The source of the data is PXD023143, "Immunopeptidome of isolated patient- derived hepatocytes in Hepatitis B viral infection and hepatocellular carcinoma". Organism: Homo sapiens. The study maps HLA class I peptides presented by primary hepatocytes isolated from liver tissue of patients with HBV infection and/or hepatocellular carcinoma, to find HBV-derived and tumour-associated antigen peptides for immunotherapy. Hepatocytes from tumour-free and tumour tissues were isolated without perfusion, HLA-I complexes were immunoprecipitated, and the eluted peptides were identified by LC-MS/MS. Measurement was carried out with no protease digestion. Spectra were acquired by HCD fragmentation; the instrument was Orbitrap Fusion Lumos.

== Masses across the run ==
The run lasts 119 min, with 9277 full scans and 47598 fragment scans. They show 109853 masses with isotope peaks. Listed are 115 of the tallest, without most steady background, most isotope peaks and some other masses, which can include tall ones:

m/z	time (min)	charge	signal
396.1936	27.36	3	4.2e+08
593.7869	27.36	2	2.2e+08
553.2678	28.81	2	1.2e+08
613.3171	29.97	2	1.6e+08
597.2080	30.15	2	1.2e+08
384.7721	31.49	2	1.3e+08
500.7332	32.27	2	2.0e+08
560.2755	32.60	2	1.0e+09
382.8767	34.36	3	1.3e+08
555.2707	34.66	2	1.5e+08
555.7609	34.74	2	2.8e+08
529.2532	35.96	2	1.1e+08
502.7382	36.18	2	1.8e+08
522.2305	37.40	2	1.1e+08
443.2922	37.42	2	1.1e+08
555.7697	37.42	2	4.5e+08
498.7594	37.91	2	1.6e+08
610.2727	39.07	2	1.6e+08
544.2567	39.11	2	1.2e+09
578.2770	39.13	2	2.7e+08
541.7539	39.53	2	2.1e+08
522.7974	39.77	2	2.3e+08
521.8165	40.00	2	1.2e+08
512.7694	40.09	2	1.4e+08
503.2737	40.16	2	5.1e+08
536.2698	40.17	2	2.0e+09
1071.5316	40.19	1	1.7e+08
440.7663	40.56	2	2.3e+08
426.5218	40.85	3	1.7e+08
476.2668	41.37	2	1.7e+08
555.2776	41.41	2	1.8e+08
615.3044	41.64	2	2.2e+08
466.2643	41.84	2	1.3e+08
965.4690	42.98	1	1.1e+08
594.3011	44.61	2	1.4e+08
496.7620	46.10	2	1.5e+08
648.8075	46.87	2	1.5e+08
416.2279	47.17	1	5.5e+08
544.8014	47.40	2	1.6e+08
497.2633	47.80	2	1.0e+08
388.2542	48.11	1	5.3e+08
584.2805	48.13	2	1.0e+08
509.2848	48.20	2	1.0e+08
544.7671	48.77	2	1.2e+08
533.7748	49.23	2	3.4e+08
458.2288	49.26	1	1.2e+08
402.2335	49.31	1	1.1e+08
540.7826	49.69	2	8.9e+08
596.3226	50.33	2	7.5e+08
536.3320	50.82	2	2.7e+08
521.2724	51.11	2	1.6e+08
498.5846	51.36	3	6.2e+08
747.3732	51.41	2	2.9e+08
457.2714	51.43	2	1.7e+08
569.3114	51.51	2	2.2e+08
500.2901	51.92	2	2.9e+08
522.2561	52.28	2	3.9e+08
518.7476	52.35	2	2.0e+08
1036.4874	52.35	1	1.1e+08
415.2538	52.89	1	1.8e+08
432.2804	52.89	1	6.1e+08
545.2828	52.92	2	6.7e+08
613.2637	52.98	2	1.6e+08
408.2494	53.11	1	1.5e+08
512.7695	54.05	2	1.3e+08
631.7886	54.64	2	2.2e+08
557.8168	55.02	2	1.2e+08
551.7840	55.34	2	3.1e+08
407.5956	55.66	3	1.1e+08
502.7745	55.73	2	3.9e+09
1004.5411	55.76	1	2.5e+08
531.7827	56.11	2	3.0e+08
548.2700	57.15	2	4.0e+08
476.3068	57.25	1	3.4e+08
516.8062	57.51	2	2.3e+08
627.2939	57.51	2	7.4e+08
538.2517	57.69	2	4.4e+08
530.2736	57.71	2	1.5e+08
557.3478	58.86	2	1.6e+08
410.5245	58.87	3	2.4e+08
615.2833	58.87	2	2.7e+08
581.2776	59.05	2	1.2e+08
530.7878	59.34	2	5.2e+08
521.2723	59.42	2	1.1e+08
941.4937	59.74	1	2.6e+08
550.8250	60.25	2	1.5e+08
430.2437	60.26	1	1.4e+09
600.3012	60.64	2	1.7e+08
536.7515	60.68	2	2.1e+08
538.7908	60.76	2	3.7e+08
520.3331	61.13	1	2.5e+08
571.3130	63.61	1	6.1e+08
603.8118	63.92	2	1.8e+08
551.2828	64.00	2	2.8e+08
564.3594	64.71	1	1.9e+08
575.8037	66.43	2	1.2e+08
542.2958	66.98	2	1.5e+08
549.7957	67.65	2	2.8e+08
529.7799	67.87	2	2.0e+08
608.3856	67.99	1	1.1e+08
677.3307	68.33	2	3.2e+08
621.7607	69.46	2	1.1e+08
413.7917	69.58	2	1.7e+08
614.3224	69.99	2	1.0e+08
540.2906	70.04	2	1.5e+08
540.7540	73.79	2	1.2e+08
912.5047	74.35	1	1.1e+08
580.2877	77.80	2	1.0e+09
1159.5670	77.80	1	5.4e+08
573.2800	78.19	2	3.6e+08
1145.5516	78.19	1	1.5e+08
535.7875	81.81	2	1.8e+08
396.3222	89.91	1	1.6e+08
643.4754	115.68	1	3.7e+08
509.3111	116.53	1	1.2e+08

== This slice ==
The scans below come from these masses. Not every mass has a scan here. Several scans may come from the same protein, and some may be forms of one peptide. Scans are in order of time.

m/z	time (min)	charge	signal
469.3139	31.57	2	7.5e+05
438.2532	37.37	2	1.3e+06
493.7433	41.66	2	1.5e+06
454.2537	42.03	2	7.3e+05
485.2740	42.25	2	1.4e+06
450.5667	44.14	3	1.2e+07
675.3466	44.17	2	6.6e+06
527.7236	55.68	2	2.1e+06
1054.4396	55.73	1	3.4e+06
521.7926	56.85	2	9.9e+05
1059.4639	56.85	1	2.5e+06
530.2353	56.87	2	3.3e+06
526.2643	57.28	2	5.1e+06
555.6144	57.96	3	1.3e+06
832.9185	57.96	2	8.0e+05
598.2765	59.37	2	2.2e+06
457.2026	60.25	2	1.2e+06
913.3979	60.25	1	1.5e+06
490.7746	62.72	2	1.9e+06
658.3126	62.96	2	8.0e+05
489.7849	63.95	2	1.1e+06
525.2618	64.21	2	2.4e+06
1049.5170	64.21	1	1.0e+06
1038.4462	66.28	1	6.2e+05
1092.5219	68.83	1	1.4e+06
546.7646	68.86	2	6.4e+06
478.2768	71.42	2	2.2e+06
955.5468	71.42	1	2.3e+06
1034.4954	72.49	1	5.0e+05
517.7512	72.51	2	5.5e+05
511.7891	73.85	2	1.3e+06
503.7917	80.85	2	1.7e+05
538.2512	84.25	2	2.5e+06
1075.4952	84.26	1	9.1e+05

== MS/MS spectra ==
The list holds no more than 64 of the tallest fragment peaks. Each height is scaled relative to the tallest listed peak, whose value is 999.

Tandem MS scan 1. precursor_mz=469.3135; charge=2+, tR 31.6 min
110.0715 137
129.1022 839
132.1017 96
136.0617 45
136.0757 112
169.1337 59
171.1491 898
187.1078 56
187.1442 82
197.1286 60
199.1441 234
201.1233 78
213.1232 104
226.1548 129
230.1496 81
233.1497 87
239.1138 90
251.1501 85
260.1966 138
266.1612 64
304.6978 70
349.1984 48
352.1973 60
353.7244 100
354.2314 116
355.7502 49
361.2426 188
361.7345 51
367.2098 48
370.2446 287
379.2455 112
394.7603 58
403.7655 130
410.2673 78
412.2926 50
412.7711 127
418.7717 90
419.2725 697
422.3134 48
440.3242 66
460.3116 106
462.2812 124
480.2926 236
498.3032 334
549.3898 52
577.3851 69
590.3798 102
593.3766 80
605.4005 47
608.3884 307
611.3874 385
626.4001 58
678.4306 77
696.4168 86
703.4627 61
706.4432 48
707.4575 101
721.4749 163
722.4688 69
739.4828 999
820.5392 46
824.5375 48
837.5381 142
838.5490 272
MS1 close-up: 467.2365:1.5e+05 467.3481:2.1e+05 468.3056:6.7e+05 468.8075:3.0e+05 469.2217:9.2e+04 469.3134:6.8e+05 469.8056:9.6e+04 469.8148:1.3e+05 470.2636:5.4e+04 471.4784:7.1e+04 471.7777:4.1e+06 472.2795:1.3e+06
Peaks accounted for: 132.1017 = y1 +L, 260.1966 = y2 +K, 361.2426 = y3 +T, 498.3032 = y4 +H, 611.3874 = y5 +L, 739.4828 = y6 +K, 370.2446 = y6++, 838.5490 = y7 +V, 199.1441 = b2 +VV, 440.3242 = b4 +KL, 577.3851 = b5 +H, 678.4306 = b6 +T, 403.7655 = b7++ +K, 480.2926 = y4-H2O, 593.3766 = y5-H2O, 721.4749 = y6-H2O, 361.7345 = y6-NH3++, 820.5392 = y7-H2O, 422.3134 = b4-H2O, 394.7603 = b7-H2O++, 171.1491 = a2, 549.3898 = a5, 460.3116 = precursor-H2O++, 230.1496 = internal TK, 239.1138 = internal HT, 251.1501 = internal LH, 349.1984 = internal HTK-H2O, 352.1973 = internal LHT, 367.2098 = internal HTK, 379.2455 = internal KLH, 110.0715 = immonium H
Proposed peptide: VVKLHTKL (0.99)

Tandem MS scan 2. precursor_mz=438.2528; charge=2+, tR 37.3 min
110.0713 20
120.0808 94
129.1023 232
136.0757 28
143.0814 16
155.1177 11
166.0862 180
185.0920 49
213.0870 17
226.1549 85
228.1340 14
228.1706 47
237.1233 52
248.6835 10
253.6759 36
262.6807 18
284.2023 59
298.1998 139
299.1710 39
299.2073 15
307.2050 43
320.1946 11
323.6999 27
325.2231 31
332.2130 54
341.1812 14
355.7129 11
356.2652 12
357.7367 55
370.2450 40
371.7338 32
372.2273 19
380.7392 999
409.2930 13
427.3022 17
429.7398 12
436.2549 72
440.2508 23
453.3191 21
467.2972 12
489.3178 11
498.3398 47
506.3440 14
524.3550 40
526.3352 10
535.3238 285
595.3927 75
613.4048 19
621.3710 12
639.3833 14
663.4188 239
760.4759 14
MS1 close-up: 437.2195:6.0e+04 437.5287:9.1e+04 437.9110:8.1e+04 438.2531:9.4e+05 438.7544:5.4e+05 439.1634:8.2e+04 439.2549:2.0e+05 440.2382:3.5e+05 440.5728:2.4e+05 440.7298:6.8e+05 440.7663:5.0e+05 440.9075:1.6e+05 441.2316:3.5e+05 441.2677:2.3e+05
Peaks accounted for: 166.0862 = y1 +F, 237.1233 = y2 +A, 436.2549 = y4 +KA, 535.3238 = y5 +V, 663.4188 = y6 +K, 332.2130 = y6++, 760.4759 = y7 +P, 380.7392 = y7++, 213.0870 = b2 +DP, 341.1812 = b3 +K, 440.2508 = b4 +V, 639.3833 = b6 +KA, 320.1946 = b6++, 355.7129 = b7++ +A, 323.6999 = y6-NH3++, 372.2273 = y7-NH3++, 621.3710 = b6-H2O, 185.0920 = a2, 429.7398 = precursor-NH3++, 143.0814 = internal AA, 226.1549 = internal PK, 228.1706 = internal KV, 299.2073 = internal VKA, 325.2231 = internal PKV, 356.2652 = internal KVK, 370.2450 = internal VKAA, 427.3022 = internal KVKA, 453.3191 = internal PKVK, 524.3550 = internal PKVKA, 595.3927 = internal PKVKAA, 120.0808 = immonium F
Proposed peptide: DPKVKAAF (0.99)

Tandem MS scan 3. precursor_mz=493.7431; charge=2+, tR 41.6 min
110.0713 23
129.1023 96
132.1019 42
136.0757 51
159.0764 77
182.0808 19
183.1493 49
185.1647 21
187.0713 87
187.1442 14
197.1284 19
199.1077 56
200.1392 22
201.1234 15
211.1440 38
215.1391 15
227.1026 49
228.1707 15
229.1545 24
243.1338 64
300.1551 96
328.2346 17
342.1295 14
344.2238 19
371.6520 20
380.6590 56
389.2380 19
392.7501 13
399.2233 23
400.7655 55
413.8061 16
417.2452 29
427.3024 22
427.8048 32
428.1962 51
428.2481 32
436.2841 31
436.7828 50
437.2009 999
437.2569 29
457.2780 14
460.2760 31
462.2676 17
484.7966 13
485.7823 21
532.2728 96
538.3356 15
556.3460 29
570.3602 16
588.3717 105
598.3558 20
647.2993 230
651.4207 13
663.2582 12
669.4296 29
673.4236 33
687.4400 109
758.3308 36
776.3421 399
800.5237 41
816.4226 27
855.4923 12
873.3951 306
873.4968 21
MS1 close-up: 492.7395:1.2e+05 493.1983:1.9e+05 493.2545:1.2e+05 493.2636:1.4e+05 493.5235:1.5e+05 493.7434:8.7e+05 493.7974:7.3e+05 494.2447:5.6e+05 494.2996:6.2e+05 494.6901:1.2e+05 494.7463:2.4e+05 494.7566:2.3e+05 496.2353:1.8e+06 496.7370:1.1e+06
Peaks accounted for: 132.1019 = y1 +L, 417.2452 = y3 +RE, 532.2728 = y4 +D, 647.2993 = y5 +D, 776.3421 = y6 +E, 873.3951 = y7 +P, 437.2009 = y7++, 211.1440 = b2 +LP, 428.1962 = b7++, 243.1338 = y2-H2O, 758.3308 = y6-H2O, 183.1493 = a2, 199.1077 = internal PE-CO, 227.1026 = internal PE, 342.1295 = internal PED
Proposed peptide: LPEDDREL (0.99)
Probably mixed in: DALVKAKEL (2+), giving 187.0713 = b2, 300.1551 = b3, 389.2380 = y3, 399.2233 = b4, 460.2760 = y4, 588.3717 = y5, 598.3558 = b6, 687.4400 = y6, 800.5237 = y7, 855.4923 = b8

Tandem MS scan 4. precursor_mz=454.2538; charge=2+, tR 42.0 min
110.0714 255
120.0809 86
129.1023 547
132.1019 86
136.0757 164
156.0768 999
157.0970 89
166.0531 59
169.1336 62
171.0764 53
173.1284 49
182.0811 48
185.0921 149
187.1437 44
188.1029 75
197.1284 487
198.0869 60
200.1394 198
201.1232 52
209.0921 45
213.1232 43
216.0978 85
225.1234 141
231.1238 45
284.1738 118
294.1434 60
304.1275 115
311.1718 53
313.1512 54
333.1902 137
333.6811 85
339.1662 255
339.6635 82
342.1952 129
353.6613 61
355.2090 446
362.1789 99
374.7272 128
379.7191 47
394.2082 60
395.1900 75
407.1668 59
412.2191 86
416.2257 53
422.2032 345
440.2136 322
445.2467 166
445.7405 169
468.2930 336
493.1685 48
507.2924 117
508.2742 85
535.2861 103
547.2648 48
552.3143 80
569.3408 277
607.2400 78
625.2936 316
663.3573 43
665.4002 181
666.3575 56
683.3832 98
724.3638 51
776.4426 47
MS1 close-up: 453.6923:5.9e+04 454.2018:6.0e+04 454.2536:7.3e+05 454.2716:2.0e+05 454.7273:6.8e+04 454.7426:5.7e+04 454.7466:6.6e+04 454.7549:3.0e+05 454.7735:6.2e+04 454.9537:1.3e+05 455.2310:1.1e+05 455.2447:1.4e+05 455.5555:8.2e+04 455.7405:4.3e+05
Peaks accounted for: 156.0768 = y1 +H, 284.1738 = y2 +K, 355.2090 = y3 +A, 468.2930 = y4 +I, 569.3408 = y5 +T, 683.3832 = y6 +N, 342.1952 = y6++, 225.1234 = b2 +[Gln->pyro-Glu]-QL, 339.1662 = b3 +N, 440.2136 = b4 +T, 552.3143 = y5-NH3, 666.3575 = y6-NH3, 333.1902 = y6-H2O++, 333.6811 = y6-NH3++, 422.2032 = b4-H2O, 535.2861 = b5-H2O, 197.1284 = a2, 311.1718 = a3, 412.2191 = a4, 445.2467 = precursor-H2O++, 445.7405 = precursor-NH3++, 188.1029 = internal NT-CO, 198.0869 = internal NT-H2O, 200.1394 = internal AK, 216.0978 = internal NT, 110.0714 = immonium H
Proposed peptide: [Gln->pyro-Glu]-QLNTIAKH (0.99)

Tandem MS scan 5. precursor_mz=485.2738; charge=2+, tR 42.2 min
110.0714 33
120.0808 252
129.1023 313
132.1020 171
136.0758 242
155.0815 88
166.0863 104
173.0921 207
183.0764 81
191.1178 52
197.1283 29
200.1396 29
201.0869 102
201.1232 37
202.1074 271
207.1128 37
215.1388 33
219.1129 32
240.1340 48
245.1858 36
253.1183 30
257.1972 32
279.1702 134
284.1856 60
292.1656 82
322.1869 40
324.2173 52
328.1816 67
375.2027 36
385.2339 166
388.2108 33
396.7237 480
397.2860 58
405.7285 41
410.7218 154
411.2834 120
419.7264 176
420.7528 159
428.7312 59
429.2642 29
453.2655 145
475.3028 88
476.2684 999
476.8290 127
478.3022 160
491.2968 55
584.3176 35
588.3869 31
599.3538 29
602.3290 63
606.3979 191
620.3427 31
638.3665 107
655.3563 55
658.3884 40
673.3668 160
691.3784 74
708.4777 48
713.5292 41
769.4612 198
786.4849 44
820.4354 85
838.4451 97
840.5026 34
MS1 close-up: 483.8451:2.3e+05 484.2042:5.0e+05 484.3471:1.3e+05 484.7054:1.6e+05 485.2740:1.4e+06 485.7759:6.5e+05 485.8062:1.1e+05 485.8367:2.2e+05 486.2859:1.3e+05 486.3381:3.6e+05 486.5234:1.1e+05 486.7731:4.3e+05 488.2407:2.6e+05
Peaks accounted for: 132.1020 = y1 +L, 279.1702 = y2 +F, 478.3022 = y4 +KA, 606.3979 = y5 +K, 769.4612 = y6 +Y, 385.2339 = y6++, 840.5026 = y7 +A, 420.7528 = y7++, 201.0869 = b2 +EA, 620.3427 = b5 +YKK, 691.3784 = b6 +A, 838.4451 = b7 +F, 419.7264 = b7++, 183.0764 = b2-H2O, 602.3290 = b5-H2O, 673.3668 = b6-H2O, 820.4354 = b7-H2O, 410.7218 = b7-H2O++, 173.0921 = a2, 476.2684 = precursor-H2O++, 191.1178 = internal AF-CO, 200.1396 = internal KA, 219.1129 = internal AF, 257.1972 = internal KK, 292.1656 = internal YK, 475.3028 = internal KKAF, 491.2968 = internal AYKK, 120.0808 = immonium F, 136.0758 = immonium Y
Proposed peptide: EAYKKAFL (0.99)

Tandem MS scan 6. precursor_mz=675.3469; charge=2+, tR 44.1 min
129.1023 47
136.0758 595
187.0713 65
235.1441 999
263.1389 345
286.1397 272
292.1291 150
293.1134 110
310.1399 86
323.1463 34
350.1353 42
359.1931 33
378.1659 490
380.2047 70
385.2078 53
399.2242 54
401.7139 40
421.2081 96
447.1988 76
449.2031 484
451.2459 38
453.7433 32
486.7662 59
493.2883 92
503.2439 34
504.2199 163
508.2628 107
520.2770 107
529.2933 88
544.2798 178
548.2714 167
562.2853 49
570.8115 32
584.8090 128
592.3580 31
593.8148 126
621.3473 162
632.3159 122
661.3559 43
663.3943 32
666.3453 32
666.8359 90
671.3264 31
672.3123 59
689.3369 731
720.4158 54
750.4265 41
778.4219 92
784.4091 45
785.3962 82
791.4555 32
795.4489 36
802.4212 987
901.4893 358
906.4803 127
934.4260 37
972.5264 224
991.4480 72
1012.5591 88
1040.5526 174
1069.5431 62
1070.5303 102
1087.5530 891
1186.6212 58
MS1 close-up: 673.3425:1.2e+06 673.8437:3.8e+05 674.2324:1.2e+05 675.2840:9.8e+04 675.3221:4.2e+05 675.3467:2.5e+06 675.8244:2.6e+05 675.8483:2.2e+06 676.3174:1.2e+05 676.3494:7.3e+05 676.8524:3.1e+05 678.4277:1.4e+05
Peaks accounted for: 310.1399 = y2 +QY, 447.1988 = y3 +H, 504.2199 = y4 +G, 632.3159 = y5 +K, 689.3369 = y6 +G, 802.4212 = y7 +L, 401.7139 = y7++, 901.4893 = y8 +V, 451.2459 = y8++, 972.5264 = y9 +A, 486.7662 = y9++, 1087.5530 = y10 +D, 544.2798 = y10++, 1186.6212 = y11 +V, 593.8148 = y11++, 263.1389 = b2 +YV, 378.1659 = b3 +D, 449.2031 = b4 +A, 548.2714 = b5 +V, 661.3559 = b6 +L, 1040.5526 = b10, 584.8090 = b11++ +Q, 292.1291 = y2-H2O, 293.1134 = y2-NH3, 672.3123 = y6-NH3, 785.3962 = y7-NH3, 1069.5431 = y10-H2O, 1070.5303 = y10-NH3, 235.1441 = a2, 421.2081 = a4, 520.2770 = a5, 1012.5591 = a10, 666.3453 = precursor-H2O++, 666.8359 = precursor-NH3++, 187.0713 = internal DA, 286.1397 = internal VDA, 323.1463 = internal GHQ, 380.2047 = internal GKGH, 385.2078 = internal VDAV, 399.2242 = internal DAVL, 136.0758 = immonium Y
Proposed peptide: YVDAVLGKGHQY (0.99)

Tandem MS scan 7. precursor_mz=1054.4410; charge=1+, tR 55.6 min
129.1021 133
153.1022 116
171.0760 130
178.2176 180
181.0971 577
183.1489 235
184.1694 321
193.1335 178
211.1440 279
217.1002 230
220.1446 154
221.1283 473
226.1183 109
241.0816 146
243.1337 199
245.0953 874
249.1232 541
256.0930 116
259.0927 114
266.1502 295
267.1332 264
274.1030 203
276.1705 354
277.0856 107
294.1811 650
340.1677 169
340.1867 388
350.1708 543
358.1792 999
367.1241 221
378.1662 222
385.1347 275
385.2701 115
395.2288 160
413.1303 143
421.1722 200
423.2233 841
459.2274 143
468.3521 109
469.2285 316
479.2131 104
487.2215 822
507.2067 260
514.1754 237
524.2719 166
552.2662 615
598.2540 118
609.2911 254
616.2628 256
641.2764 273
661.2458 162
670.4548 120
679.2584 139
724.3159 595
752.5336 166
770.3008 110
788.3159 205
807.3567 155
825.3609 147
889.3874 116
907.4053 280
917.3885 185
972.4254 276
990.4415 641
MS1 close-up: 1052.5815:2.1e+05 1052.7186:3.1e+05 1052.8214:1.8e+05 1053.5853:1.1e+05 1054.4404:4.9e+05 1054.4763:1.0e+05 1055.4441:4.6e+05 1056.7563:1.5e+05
Peaks accounted for: 267.1332 = y2 +TF, 907.4053 = y8, 245.0953 = b2 +M[Oxidation]P, 358.1792 = b3 +L, 487.2215 = b4 +E, 616.2628 = b5 +E, 788.3159 = b7 +GD, 249.1232 = y2-H2O, 421.1722 = y4-H2O, 679.2584 = y6-H2O, 889.3874 = y8-H2O, 181.0971 = b2-CH4SO, 294.1811 = b3-CH4SO, 423.2233 = b4-CH4SO, 552.2662 = b5-CH4SO, 598.2540 = b5-H2O, 609.2911 = b6-CH4SO, 724.3159 = b7-CH4SO, 770.3008 = b7-H2O, 825.3609 = b8-CH4SO, 217.1002 = a2, 459.2274 = a4, 990.4415 = precursor-CH4SO, 256.0930 = internal GDT-H2O, 274.1030 = internal GDT, 340.1867 = internal PLE, 469.2285 = internal PLEE, 641.2764 = internal PLEEGD
Proposed peptide: M[Oxidation]PLEEGDTF (0.99)

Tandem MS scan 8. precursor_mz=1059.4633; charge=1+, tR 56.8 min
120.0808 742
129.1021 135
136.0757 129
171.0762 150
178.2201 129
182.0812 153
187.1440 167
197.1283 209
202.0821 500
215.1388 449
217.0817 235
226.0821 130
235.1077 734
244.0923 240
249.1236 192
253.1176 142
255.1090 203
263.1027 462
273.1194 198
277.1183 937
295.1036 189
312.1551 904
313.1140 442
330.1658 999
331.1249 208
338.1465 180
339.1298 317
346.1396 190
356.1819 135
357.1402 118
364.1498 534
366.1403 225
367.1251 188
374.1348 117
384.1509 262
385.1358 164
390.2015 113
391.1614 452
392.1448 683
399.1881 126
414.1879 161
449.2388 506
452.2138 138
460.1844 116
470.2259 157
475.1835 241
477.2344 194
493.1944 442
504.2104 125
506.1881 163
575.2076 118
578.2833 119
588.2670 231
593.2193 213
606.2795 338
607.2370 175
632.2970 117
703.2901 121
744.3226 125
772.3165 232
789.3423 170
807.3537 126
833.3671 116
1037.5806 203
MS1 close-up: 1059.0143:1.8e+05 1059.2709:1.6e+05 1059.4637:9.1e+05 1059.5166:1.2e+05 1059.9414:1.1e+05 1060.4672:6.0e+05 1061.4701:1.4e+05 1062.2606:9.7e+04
Peaks accounted for: 182.0812 = y1 +Y, 253.1176 = y2 +A, 215.1388 = b2 +LT, 330.1658 = b3 +D, 477.2344 = b4 +F, 606.2795 = b5 +E, 807.3537 = b7 +NS, 235.1077 = y2-H2O, 588.2670 = b5-H2O, 703.2901 = b6-NH3, 789.3423 = b7-H2O, 187.1440 = a2, 449.2388 = a4, 578.2833 = a5, 255.1090 = internal NSA-H2O, 273.1194 = internal NSA, 313.1140 = internal ENS-H2O, 331.1249 = internal ENS, 346.1396 = internal TDF-H2O, 364.1498 = internal TDF, 374.1348 = internal DFE-H2O, 391.1614 = internal FEN, 392.1448 = internal DFE, 493.1944 = internal TDFE, 506.1881 = internal DFEN, 120.0808 = immonium F, 136.0757 = immonium Y
Proposed peptide: LTDFENSAY (0.99)

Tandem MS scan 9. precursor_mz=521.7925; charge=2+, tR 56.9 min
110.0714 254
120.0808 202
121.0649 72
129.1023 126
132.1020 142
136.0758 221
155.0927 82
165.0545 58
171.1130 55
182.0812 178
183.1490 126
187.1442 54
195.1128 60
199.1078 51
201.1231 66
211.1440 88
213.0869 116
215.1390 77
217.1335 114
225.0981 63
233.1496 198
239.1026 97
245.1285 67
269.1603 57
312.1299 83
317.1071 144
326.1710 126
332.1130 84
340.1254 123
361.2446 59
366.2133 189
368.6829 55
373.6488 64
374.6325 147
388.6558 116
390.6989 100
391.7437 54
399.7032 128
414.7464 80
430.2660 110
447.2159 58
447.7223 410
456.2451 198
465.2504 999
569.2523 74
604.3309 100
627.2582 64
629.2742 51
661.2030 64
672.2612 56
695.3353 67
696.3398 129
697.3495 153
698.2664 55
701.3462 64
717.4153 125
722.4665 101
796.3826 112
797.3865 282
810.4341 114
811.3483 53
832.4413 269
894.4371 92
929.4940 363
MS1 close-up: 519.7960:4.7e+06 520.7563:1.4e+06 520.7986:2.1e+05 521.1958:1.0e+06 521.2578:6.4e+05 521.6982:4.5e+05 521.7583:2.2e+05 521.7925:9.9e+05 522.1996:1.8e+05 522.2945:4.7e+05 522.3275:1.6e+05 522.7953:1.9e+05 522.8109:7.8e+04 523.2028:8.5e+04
Peaks accounted for: 132.1020 = y1 +L, 233.1496 = y2 +T, 361.2446 = y3 +K, 604.3309 = y5 +NE, 717.4153 = y6 +L, 832.4413 = y7 +D, 929.4940 = y8 +P, 465.2504 = y8++, 211.1440 = b2 +LP, 326.1710 = b3 +D, 810.4341 = b7, 456.2451 = b8++ +T, 215.1390 = y2-H2O, 183.1490 = a2, 569.2523 = internal PDLNE, 697.3495 = internal PDLNEK
Proposed peptide: LPDLNEKTL (0.99)

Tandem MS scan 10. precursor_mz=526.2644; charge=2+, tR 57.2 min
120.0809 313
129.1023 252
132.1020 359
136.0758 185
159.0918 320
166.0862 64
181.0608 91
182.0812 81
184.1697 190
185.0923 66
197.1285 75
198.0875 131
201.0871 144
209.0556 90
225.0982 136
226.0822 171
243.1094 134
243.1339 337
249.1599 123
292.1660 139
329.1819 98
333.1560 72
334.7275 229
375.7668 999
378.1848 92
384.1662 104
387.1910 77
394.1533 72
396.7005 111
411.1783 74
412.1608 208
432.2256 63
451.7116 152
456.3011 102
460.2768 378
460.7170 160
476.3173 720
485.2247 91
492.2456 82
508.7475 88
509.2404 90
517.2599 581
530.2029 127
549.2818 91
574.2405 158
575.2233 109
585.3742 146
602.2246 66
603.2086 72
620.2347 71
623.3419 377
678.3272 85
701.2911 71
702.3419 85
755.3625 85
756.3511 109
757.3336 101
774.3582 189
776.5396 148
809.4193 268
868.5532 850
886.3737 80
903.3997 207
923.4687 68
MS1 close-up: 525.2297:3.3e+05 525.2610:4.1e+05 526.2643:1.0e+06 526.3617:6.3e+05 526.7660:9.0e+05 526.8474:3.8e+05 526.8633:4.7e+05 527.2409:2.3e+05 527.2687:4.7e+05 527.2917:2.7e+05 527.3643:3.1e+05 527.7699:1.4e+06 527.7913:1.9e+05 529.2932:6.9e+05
Peaks accounted for: 132.1020 = y1 +L, 460.2768 = y4 +KAE, 623.3419 = y5 +Y, 809.4193 = y6 +W, 923.4687 = y7 +N, 243.1094 = b2 +QN, 460.7170 = b7++, 243.1339 = y2-H2O, 396.7005 = y6-NH3++, 225.0982 = b2-H2O, 226.0822 = b2-NH3, 411.1783 = b3-H2O, 412.1608 = b3-NH3, 574.2405 = b4-H2O, 575.2233 = b4-NH3, 702.3419 = b5-H2O, 774.3582 = b6-NH3, 387.1910 = b6-H2O++, 903.3997 = b7-NH3, 451.7116 = b7-H2O++, 517.2599 = precursor-H2O++, 201.0871 = internal AE, 292.1660 = internal YK, 329.1819 = internal KAE, 492.2456 = internal YKAE, 549.2818 = internal WYKA, 136.0758 = immonium Y, 159.0918 = immonium W
Proposed peptide: QNWYKAEL (0.99)

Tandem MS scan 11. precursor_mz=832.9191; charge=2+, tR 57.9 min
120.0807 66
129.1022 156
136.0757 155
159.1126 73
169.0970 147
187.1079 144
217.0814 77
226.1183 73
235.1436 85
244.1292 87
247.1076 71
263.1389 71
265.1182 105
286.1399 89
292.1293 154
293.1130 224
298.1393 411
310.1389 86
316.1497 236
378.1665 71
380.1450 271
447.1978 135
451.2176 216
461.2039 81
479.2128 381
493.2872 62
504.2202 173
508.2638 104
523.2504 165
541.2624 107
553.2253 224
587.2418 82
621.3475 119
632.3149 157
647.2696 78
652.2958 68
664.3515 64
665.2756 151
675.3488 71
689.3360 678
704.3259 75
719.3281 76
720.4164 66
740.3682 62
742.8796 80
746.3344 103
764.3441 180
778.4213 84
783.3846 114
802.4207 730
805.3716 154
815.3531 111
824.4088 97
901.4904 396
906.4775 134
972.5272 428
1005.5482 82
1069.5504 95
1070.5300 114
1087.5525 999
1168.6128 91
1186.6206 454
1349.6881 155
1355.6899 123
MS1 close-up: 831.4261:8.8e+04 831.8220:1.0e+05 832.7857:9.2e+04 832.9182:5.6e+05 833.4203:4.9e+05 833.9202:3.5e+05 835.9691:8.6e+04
Against scan 6, this peptide measures about 315.14 Da heavier. Recurring here: that scan's y4, y5, y6, y7, y8, y9, y10 and y11. Moved by the same mass: scan 6's b4 to 764.3441 (b7 here), b10 to 1355.6899 (b13 here).
Peaks accounted for: 310.1389 = y2 +QY, 447.1978 = y3 +H, 504.2202 = y4 +G, 632.3149 = y5 +K, 689.3360 = y6 +G, 802.4207 = y7 +L, 901.4904 = y8 +V, 972.5272 = y9 +A, 1087.5525 = y10 +D, 1186.6206 = y11 +V, 1349.6881 = y12 +Y, 675.3488 = y12++, 783.3846 = y14++ +SE, 187.1079 = b2 +VS, 316.1497 = b3 +E, 479.2128 = b4 +Y, 764.3441 = b7 +VDA, 1355.6899 = b13, 292.1293 = y2-H2O, 293.1130 = y2-NH3, 1069.5504 = y10-H2O, 1070.5300 = y10-NH3, 1168.6128 = y11-H2O, 169.0970 = b2-H2O, 298.1393 = b3-H2O, 461.2039 = b4-H2O, 746.3344 = b7-H2O, 159.1126 = a2, 451.2176 = a4, 824.4088 = precursor-NH3++, 217.0814 = internal SE, 235.1436 = internal YV-CO, 263.1389 = internal YV, 286.1399 = internal VDA, 378.1665 = internal YVD, 380.1450 = internal SEY, 136.0757 = immonium Y
Proposed peptide: VSEYVDAVLGKGHQY (0.99)

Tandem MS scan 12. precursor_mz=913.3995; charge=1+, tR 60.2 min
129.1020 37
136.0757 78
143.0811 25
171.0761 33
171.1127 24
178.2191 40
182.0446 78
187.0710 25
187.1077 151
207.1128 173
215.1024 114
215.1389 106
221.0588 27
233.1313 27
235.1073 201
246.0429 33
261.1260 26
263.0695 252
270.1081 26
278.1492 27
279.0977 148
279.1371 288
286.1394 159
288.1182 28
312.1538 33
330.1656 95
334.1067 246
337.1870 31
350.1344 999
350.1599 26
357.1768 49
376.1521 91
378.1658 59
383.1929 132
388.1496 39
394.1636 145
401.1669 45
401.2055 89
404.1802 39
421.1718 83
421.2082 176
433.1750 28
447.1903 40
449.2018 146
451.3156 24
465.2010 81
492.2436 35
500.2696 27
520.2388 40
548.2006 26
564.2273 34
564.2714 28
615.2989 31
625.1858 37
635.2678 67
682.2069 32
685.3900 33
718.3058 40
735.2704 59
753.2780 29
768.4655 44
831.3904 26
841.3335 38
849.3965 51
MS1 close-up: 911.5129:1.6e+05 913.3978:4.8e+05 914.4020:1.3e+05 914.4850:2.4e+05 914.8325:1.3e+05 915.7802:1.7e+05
Peaks accounted for: 279.1371 = y2 +M[Oxidation]L, 394.1636 = y3 +D, 465.2010 = y4 +A, 564.2714 = y5 +V, 235.1073 = b2 +AY, 350.1344 = b3 +D, 449.2018 = b4 +V, 520.2388 = b5 +A, 635.2678 = b6 +D, 215.1389 = y2-CH4SO, 261.1260 = y2-H2O, 330.1656 = y3-CH4SO, 376.1521 = y3-H2O, 401.2055 = y4-CH4SO, 447.1903 = y4-H2O, 500.2696 = y5-CH4SO, 615.2989 = y6-CH4SO, 718.3058 = b7-CH4SO, 207.1128 = a2, 421.2082 = a4, 492.2436 = a5, 849.3965 = precursor-CH4SO, 171.1127 = internal VA, 187.0710 = internal AD, 187.1077 = internal DV-CO, 215.1024 = internal DV, 263.0695 = internal DM[Oxidation], 279.0977 = internal YD, 286.1394 = internal DVA, 334.1067 = internal ADM[Oxidation], 378.1658 = internal YDV, 401.1669 = internal DVAD, 433.1750 = internal VADM[Oxidation], 136.0757 = immonium Y
Proposed peptide: AYDVADM[Oxidation]L (0.99)

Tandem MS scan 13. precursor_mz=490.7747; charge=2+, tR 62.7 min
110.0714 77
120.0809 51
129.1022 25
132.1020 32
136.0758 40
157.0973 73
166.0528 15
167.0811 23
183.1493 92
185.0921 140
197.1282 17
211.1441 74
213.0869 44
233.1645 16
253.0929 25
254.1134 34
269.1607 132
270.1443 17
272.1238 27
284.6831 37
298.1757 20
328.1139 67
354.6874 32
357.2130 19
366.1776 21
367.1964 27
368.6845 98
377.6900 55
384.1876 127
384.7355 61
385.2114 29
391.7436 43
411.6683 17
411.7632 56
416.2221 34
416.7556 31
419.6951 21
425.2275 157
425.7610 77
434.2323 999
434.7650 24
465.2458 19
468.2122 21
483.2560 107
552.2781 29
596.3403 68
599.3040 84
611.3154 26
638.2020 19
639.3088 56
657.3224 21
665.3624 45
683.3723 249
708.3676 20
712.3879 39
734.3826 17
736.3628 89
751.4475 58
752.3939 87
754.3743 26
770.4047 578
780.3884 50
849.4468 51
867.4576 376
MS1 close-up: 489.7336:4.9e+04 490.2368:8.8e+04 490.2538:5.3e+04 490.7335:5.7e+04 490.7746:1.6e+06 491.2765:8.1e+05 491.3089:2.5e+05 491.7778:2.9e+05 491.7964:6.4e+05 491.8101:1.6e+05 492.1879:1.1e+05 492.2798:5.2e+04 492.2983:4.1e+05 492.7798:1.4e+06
Peaks accounted for: 132.1020 = y1 +L, 269.1607 = y2 +H, 384.1876 = y3 +D, 483.2560 = y4 +V, 596.3403 = y5 +L, 683.3723 = y6 +S, 770.4047 = y7 +S, 867.4576 = y8 +P, 434.2323 = y8++, 211.1441 = b2 +IP, 298.1757 = b3 +S, 385.2114 = b4 +S, 712.3879 = b7 +LVD, 849.4468 = b8 +H, 425.2275 = b8++, 366.1776 = y3-H2O, 465.2458 = y4-H2O, 665.3624 = y6-H2O, 752.3939 = y7-H2O, 367.1964 = b4-H2O, 416.2221 = b8-H2O++, 183.1493 = a2, 357.2130 = a4, 157.0973 = internal PS-CO, 167.0811 = internal PS-H2O, 185.0921 = internal PS, 253.0929 = internal DH, 254.1134 = internal PSS-H2O, 272.1238 = internal PSS, 599.3040 = internal PSSLVD, 110.0714 = immonium H
Proposed peptide: IPSSLVDHL (0.99)

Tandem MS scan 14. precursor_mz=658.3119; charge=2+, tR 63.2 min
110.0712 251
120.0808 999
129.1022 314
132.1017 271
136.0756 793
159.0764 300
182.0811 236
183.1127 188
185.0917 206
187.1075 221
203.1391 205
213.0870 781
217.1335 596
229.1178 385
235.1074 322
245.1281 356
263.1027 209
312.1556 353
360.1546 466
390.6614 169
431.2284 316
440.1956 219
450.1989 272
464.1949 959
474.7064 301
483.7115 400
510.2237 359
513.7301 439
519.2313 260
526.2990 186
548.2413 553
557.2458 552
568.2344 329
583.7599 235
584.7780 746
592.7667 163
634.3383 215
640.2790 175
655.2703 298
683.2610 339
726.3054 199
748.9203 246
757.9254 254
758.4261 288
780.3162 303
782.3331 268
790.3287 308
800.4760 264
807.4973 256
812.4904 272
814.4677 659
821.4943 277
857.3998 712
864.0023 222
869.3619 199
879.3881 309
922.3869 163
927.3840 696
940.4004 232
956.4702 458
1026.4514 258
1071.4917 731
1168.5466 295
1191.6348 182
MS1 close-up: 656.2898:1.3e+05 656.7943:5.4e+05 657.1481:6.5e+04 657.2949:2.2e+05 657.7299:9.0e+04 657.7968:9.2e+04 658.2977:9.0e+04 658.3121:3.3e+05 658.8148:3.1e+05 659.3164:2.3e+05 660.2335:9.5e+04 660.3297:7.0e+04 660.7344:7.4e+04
Peaks accounted for: 132.1017 = y1 +L, 203.1391 = y2 +A, 526.2990 = y5 +HVS, 857.3998 = y8 +SED, 956.4702 = y9 +V, 1071.4917 = y10 +D, 1168.5466 = y11 +P, 584.7780 = y11++, 245.1281 = b2 +FP, 360.1546 = b3 +D, 790.3287 = b7, 927.3840 = b8 +H, 464.1949 = b8++, 1026.4514 = b9 +V, 513.7301 = b9++, 557.2458 = b10++ +S, 592.7667 = b11++ +A, 548.2413 = b10-H2O++, 583.7599 = b11-H2O++, 217.1335 = a2, 159.0764 = internal SA, 185.0917 = internal PD-CO, 187.1075 = internal VS, 213.0870 = internal PD, 312.1556 = internal PDV, 110.0712 = immonium H, 120.0808 = immonium F
Proposed peptide: FPDVSEDHVSAL (0.99)

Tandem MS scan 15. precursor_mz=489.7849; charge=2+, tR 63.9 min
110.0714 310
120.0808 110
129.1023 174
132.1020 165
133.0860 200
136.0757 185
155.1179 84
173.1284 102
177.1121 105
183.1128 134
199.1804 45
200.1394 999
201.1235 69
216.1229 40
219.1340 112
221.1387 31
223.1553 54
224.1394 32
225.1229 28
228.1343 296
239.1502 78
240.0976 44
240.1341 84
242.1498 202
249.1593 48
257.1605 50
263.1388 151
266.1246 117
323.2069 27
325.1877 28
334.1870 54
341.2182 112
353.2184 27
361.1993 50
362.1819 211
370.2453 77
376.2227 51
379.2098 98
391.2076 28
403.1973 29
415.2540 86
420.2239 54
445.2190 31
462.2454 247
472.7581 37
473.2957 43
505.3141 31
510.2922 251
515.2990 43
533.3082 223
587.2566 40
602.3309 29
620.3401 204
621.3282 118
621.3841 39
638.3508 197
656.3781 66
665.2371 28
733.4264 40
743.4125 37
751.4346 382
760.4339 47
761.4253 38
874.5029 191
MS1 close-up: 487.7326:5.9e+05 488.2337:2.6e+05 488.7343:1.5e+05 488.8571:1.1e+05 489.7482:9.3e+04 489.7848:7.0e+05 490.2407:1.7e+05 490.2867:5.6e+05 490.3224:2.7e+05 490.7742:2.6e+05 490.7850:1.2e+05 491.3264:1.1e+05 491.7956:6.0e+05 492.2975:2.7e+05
Peaks accounted for: 132.1020 = y1 +L, 219.1340 = y2 +S, 510.2922 = y4 +KY, 638.3508 = y5 +Q, 751.4346 = y6 +L, 376.2227 = y6++, 228.1343 = b2 +NL, 341.2182 = b3 +L, 760.4339 = b6 +QKY, 201.1235 = y2-H2O, 620.3401 = y5-H2O, 621.3282 = y5-NH3, 733.4264 = y6-H2O, 323.2069 = b3-H2O, 743.4125 = b6-NH3, 200.1394 = a2, 242.1498 = internal LQ, 257.1605 = internal QK, 370.2453 = internal LQK, 420.2239 = internal QKY, 533.3082 = internal LQKY, 136.0757 = immonium Y
Proposed peptide: NLLQKYSL (0.99)

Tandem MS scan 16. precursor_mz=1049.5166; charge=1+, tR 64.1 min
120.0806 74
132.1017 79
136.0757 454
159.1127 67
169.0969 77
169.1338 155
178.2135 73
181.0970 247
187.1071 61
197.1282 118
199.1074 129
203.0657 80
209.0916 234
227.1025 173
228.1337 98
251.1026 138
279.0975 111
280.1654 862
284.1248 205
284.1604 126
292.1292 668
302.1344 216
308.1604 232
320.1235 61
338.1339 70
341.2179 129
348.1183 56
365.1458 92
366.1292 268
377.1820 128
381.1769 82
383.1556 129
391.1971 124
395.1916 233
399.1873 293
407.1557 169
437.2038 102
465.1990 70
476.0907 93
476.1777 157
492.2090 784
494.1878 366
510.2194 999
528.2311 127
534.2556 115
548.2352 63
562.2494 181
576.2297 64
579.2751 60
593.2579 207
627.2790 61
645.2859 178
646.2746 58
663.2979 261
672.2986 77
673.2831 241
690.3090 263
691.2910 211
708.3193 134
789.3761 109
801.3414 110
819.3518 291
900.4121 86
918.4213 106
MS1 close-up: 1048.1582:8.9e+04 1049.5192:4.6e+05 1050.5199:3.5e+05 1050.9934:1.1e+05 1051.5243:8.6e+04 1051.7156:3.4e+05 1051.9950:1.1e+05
Peaks accounted for: 132.1017 = y1 +L, 227.1025 = b2 +EP, 528.2311 = b5 +VSD, 691.2910 = b6 +Y, 819.3518 = b7 +Q, 918.4213 = b8 +V, 341.2179 = y3-H2O, 395.1916 = b4-H2O, 510.2194 = b5-H2O, 673.2831 = b6-H2O, 801.3414 = b7-H2O, 900.4121 = b8-H2O, 199.1074 = a2, 663.2979 = a6, 284.1248 = internal VSD-H2O, 284.1604 = internal PVS, 302.1344 = internal VSD, 348.1183 = internal SDY-H2O, 366.1292 = internal SDY, 391.1971 = internal YQV, 399.1873 = internal PVSD, 407.1557 = internal DYQ, 465.1990 = internal VSDY, 494.1878 = internal SDYQ, 562.2494 = internal PVSDY, 690.3090 = internal PVSDYQ, 136.0757 = immonium Y
Proposed peptide: EPVSDYQVL (0.95)

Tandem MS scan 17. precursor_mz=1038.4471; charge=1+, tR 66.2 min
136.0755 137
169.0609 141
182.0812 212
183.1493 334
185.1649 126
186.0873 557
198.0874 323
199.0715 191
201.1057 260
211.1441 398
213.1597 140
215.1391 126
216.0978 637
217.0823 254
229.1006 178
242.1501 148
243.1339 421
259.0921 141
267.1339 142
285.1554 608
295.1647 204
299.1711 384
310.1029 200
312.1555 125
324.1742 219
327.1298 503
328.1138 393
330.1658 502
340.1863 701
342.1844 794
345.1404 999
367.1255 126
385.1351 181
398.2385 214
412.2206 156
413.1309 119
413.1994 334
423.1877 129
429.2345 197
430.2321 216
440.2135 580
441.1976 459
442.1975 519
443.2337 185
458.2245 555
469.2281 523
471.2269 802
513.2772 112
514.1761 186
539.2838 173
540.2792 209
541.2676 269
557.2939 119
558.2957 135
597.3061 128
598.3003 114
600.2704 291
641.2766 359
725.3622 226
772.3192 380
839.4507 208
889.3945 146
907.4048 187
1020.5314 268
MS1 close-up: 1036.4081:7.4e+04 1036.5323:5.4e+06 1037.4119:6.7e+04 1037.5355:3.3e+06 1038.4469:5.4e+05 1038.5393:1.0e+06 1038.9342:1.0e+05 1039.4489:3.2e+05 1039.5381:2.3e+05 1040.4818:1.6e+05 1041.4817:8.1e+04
Relative to scan 7, the neutral mass is about 15.99 Da lighter. The peaks in common include that scan's y2 and y8. Shifted by that mass: that scan's b2 to 229.1006, b3 to 342.1844, b4 to 471.2269, b5 to 600.2704, b7 to 772.3192.
Peaks accounted for: 267.1339 = y2 +TF, 907.4048 = y8, 229.1006 = b2 +MP, 342.1844 = b3 +L, 471.2269 = b4 +E, 600.2704 = b5 +E, 772.3192 = b7 +GD, 889.3945 = y8-H2O, 201.1057 = a2, 443.2337 = a4
Proposed peptide: MPLEEGDTF (0.99)

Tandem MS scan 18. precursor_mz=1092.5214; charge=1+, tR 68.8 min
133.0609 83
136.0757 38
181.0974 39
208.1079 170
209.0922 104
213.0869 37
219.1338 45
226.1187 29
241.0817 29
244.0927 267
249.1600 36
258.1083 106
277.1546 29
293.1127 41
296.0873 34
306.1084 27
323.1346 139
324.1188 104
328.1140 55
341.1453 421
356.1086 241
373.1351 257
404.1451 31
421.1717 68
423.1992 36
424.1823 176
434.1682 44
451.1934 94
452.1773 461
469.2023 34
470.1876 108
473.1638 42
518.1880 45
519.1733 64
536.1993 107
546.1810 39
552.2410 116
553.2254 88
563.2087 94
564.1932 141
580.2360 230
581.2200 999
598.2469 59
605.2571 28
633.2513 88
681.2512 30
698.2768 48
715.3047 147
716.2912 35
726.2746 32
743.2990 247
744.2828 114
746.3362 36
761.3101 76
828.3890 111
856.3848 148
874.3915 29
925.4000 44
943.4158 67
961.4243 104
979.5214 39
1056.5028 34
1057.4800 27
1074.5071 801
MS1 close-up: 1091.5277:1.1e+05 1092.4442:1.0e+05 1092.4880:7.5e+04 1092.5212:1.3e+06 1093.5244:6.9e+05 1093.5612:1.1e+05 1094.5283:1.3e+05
Peaks accounted for: 219.1338 = y2 +SL, 226.1187 = b2 +QP, 341.1453 = b3 +D, 469.2023 = b4 +Q, 598.2469 = b5 +E, 761.3101 = b6 +Y, 874.3915 = b7 +L, 961.4243 = b8 +S, 451.1934 = b4-H2O, 452.1773 = b4-NH3, 580.2360 = b5-H2O, 581.2200 = b5-NH3, 743.2990 = b6-H2O, 744.2828 = b6-NH3, 856.3848 = b7-H2O, 943.4158 = b8-H2O, 1074.5071 = precursor-H2O, 213.0869 = internal PD, 244.0927 = internal DQ, 249.1600 = internal YL-CO, 258.1083 = internal QE, 277.1546 = internal YL, 293.1127 = internal EY, 373.1351 = internal DQE, 421.1717 = internal QEY, 470.1876 = internal PDQE, 536.1993 = internal DQEY, 633.2513 = internal PDQEY, 746.3362 = internal PDQEYL, 136.0757 = immonium Y
Proposed peptide: QPDQEYLSL (0.99)

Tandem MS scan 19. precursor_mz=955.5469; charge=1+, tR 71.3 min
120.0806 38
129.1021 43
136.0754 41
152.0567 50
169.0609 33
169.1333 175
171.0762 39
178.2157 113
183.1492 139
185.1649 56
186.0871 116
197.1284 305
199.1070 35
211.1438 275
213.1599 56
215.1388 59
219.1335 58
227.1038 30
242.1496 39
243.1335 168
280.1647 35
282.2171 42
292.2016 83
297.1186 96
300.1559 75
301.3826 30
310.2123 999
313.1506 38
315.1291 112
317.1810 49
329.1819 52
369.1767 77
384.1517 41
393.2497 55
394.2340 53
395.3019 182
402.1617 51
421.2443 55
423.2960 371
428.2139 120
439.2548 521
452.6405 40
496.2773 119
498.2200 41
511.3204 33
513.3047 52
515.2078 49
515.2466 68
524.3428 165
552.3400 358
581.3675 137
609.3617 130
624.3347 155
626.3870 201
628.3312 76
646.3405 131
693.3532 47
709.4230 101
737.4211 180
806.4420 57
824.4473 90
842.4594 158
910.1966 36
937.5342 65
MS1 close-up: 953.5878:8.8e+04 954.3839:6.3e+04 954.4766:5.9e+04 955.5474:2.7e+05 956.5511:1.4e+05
Peaks accounted for: 219.1335 = y2 +SL, 646.3405 = y6, 842.4594 = y8 +PV, 211.1438 = b2 +LP, 310.2123 = b3 +V, 423.2960 = b4 +L, 552.3400 = b5 +E, 609.3617 = b6 +G, 737.4211 = b7 +Q, 824.4473 = b8 +S, 329.1819 = y3-H2O, 515.2466 = y5-H2O, 628.3312 = y6-H2O, 806.4420 = b8-H2O, 183.1492 = a2, 282.2171 = a3, 395.3019 = a4, 524.3428 = a5, 581.3675 = a6, 709.4230 = a7, 937.5342 = precursor-H2O, 169.1333 = internal PV-CO, 185.1649 = internal VL-CO, 186.0871 = internal GQ, 197.1284 = internal PV, 213.1599 = internal VL, 215.1388 = internal LE-CO, 243.1335 = internal LE, 297.1186 = internal EGQ-H2O, 300.1559 = internal LEG, 315.1291 = internal EGQ, 402.1617 = internal EGQS, 428.2139 = internal LEGQ, 439.2548 = internal PVLE, 496.2773 = internal PVLEG, 624.3347 = internal PVLEGQ
Proposed peptide: LPVLEGQSL (0.99)

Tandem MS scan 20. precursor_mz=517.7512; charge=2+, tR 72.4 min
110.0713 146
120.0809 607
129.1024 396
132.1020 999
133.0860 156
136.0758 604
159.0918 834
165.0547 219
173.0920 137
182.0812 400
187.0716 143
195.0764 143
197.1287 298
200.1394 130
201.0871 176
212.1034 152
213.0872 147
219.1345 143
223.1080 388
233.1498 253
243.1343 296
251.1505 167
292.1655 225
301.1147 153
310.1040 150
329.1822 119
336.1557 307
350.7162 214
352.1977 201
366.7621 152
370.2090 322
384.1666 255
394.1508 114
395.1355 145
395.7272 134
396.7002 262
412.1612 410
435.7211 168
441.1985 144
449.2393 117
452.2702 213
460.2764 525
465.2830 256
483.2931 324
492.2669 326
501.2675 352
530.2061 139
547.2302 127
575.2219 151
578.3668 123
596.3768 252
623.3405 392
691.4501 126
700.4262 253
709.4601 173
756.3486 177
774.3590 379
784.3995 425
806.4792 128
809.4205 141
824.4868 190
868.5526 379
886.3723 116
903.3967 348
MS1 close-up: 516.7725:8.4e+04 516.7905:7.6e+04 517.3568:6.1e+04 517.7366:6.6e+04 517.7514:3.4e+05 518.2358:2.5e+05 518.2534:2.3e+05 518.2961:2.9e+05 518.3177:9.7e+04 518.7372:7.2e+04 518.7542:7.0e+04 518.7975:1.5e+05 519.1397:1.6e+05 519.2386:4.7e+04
Against scan 10, the neutral mass is about 17.03 Da lighter. Recurring here: that scan's y1, y4, y5 and y6.
Peaks accounted for: 132.1020 = y1 +L, 460.2764 = y4 +KAE, 623.3405 = y5 +Y, 809.4205 = y6 +W, 412.1612 = b3 +[Gln->pyro-Glu]-QNW, 575.2219 = b4 +Y, 774.3590 = b6 +KA, 903.3967 = b7 +E, 243.1343 = y2-H2O, 396.7002 = y6-NH3++, 394.1508 = b3-H2O, 395.1355 = b3-NH3, 756.3486 = b6-H2O, 886.3723 = b7-NH3, 384.1666 = a3, 547.2302 = a4, 329.1822 = internal KAE, 136.0758 = immonium Y, 159.0918 = immonium W
Proposed peptide: [Gln->pyro-Glu]-QNWYKAEL (0.99)
Probably mixed in: NPDLLLHTL (2+), giving 212.1034 = b2, 233.1498 = y2, 370.2090 = y3, 483.2931 = y4, 596.3768 = y5, 709.4601 = y6, 824.4868 = y7

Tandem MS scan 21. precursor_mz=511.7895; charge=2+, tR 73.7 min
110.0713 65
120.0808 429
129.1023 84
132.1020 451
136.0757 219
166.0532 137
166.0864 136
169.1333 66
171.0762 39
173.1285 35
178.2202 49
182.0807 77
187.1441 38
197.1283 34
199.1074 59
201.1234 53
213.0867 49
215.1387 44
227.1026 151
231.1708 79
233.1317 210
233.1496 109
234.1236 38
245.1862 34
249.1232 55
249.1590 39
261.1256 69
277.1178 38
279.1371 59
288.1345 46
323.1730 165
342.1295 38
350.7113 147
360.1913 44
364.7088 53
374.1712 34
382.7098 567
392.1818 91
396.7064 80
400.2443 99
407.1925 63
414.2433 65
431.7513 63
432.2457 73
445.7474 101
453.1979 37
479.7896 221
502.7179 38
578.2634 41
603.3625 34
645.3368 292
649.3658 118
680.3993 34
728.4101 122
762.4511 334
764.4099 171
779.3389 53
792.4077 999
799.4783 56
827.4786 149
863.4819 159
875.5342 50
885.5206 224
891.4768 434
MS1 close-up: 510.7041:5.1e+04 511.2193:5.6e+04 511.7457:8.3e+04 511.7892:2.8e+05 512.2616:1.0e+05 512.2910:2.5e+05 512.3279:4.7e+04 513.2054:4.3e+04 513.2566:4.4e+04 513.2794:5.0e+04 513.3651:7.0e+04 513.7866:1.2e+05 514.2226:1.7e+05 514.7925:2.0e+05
Peaks accounted for: 132.1020 = y1 +L, 231.1708 = y2 +V, 649.3658 = y5 +RDF, 762.4511 = y6 +I, 875.5342 = y7 +I, 261.1256 = b2 +M[Oxidation]I, 645.3368 = b5 +IRD, 323.1730 = b5++, 792.4077 = b6 +F, 396.7064 = b6++, 891.4768 = b7 +V, 197.1283 = b2-CH4SO, 728.4101 = b6-CH4SO, 827.4786 = b7-CH4SO, 233.1317 = a2, 764.4099 = a6, 863.4819 = a7, 479.7896 = precursor-CH4SO++, 120.0808 = immonium F
Proposed peptide: M[Oxidation]IIRDFVL (0.99)

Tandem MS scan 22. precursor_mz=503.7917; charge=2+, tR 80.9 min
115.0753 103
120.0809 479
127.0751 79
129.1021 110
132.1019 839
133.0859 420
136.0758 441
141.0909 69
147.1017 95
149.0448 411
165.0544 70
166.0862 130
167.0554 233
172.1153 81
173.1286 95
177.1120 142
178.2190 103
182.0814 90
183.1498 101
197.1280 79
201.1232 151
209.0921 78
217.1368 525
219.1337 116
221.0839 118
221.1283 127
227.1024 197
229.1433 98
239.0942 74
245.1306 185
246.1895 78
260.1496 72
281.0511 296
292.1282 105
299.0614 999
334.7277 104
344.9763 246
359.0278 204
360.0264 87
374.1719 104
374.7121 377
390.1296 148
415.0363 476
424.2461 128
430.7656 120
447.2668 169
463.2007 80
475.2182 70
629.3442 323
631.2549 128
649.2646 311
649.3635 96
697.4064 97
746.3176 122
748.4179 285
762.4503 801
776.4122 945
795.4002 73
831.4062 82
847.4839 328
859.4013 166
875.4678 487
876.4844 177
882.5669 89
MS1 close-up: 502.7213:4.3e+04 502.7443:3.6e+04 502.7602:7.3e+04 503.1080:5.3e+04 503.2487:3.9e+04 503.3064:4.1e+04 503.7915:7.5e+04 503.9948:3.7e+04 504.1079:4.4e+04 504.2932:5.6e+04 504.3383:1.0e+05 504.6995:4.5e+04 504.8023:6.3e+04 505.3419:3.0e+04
Relative to scan 21, this peptide measures about 16.00 Da lighter. Shared peaks include scan 21's y1, y5 and y6. Moved by the same mass: scan 21's b2 to 245.1306, b5 to 629.3442, b6 to 776.4122.
Peaks accounted for: 132.1019 = y1 +L, 649.3635 = y5, 762.4503 = y6 +I, 245.1306 = b2 +MI, 629.3442 = b5 +IRD, 776.4122 = b6 +F, 217.1368 = a2, 748.4179 = a6, 120.0809 = immonium F
Proposed peptide: MIIRDFVL (0.95)

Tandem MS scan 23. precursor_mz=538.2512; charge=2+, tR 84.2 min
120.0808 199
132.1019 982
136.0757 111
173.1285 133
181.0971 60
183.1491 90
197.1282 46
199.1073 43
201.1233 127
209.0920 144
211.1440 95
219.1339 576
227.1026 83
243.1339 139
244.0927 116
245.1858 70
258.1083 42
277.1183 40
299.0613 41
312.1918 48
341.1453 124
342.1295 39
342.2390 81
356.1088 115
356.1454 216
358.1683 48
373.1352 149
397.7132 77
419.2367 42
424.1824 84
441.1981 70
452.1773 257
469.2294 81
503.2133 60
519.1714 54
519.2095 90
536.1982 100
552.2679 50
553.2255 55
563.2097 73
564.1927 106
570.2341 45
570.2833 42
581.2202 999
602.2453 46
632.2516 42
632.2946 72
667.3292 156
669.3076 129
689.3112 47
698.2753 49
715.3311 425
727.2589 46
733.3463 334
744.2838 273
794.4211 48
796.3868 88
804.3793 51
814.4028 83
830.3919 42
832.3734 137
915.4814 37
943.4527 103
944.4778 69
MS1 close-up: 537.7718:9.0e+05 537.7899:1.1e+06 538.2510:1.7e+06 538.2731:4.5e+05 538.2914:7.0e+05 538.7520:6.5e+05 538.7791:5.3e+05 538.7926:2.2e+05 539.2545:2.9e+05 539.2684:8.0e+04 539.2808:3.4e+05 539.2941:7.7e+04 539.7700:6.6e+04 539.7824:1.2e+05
Relative to scan 18, this peptide measures about 17.03 Da lighter. Recurring here: that scan's y2. Moved by the same mass: that scan's b2 to 209.0920, b4 to 452.1773, b5 to 581.2202, b6 to 744.2838.
Peaks accounted for: 132.1019 = y1 +L, 219.1339 = y2 +S, 209.0920 = b2 +[Gln->pyro-Glu]-QP, 452.1773 = b4 +DQ, 581.2202 = b5 +E, 744.2838 = b6 +Y, 201.1233 = y2-H2O, 563.2097 = b5-H2O, 564.1927 = b5-NH3, 727.2589 = b6-NH3, 181.0971 = a2, 424.1824 = a4, 553.2255 = a5, 244.0927 = internal DQ, 258.1083 = internal QE, 341.1453 = internal PDQ, 373.1352 = internal DQE, 536.1982 = internal DQEY, 136.0757 = immonium Y
Proposed peptide: [Gln->pyro-Glu]-QPDQEYLSL (0.99)

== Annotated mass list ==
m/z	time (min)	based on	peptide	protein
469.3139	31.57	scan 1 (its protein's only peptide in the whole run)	VVKLHTKL	ZFR (rests on one peptide)
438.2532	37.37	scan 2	DPKVKAAF	RFC1
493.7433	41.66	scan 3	LPEDDREL	SPART
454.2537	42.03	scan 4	[Gln->pyro-Glu]-QLNTIAKH	ACADSB
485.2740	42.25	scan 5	EAYKKAFL	SPART
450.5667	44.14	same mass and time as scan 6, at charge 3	YVDAVLGKGHQY	NUP160
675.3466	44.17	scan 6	YVDAVLGKGHQY	NUP160
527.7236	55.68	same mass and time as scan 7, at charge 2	M[Oxidation]PLEEGDTF	SF3B3
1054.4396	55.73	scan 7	M[Oxidation]PLEEGDTF	SF3B3
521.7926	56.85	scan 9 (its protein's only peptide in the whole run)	LPDLNEKTL	MYO9A (rests on one peptide)
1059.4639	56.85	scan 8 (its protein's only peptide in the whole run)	LTDFENSAY	GCLC (rests on one peptide)
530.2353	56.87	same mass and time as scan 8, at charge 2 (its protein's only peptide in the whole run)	LTDFENSAY	GCLC (rests on one peptide)
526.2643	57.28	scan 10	QNWYKAEL	GRB2 (or a close relative)
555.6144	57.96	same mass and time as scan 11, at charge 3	VSEYVDAVLGKGHQY	NUP160
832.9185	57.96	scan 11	VSEYVDAVLGKGHQY	NUP160
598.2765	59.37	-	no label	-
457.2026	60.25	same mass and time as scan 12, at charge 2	AYDVADM[Oxidation]L	DLC1
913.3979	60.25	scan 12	AYDVADM[Oxidation]L	DLC1
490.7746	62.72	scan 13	IPSSLVDHL	NUP160
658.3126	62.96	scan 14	FPDVSEDHVSAL	EXOC3L1
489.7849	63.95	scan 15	NLLQKYSL	DLC1
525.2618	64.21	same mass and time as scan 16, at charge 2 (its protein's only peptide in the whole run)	EPVSDYQVL	TAF8 (rests on one peptide)
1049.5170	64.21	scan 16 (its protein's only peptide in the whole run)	EPVSDYQVL	TAF8 (rests on one peptide)
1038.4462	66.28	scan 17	MPLEEGDTF	SF3B3
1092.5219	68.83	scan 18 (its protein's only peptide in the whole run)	QPDQEYLSL	SPIC (rests on one peptide)
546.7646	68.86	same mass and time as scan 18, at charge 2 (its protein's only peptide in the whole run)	QPDQEYLSL	SPIC (rests on one peptide)
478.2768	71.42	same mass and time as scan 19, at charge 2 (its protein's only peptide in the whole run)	LPVLEGQSL	SIGLEC11 (or a close relative) (rests on one peptide)
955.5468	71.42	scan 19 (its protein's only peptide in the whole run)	LPVLEGQSL	SIGLEC11 (or a close relative) (rests on one peptide)
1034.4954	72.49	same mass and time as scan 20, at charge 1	[Gln->pyro-Glu]-QNWYKAEL	GRB2 (or a close relative)
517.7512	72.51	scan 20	[Gln->pyro-Glu]-QNWYKAEL	GRB2 (or a close relative)
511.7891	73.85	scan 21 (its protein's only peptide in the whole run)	M[Oxidation]IIRDFVL	SNX19 (rests on one peptide)
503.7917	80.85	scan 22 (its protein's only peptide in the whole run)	MIIRDFVL	SNX19 (rests on one peptide)
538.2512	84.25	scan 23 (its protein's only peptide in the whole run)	[Gln->pyro-Glu]-QPDQEYLSL	SPIC (rests on one peptide)
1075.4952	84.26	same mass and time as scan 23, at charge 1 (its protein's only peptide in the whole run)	[Gln->pyro-Glu]-QPDQEYLSL	SPIC (rests on one peptide)

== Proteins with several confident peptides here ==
- Scans 3 and 5: 2 peptides of Spartin (SPART, Q8N0X7). These scans cover residues 18-25 and 315-322 of its 666 residues.
- Scans 6, 11 and 13: 3 peptides of Nuclear pore complex protein Nup160 (NUP160, Q12769). These scans cover residues 569-577 and 1354-1368 of its 1436 residues.
- Scans 12 and 15: 2 peptides of Rho GTPase-activating protein 7 (DLC1, Q96QB1). These scans cover residues 1029-1036 and 1143-1150 of its 1528 residues.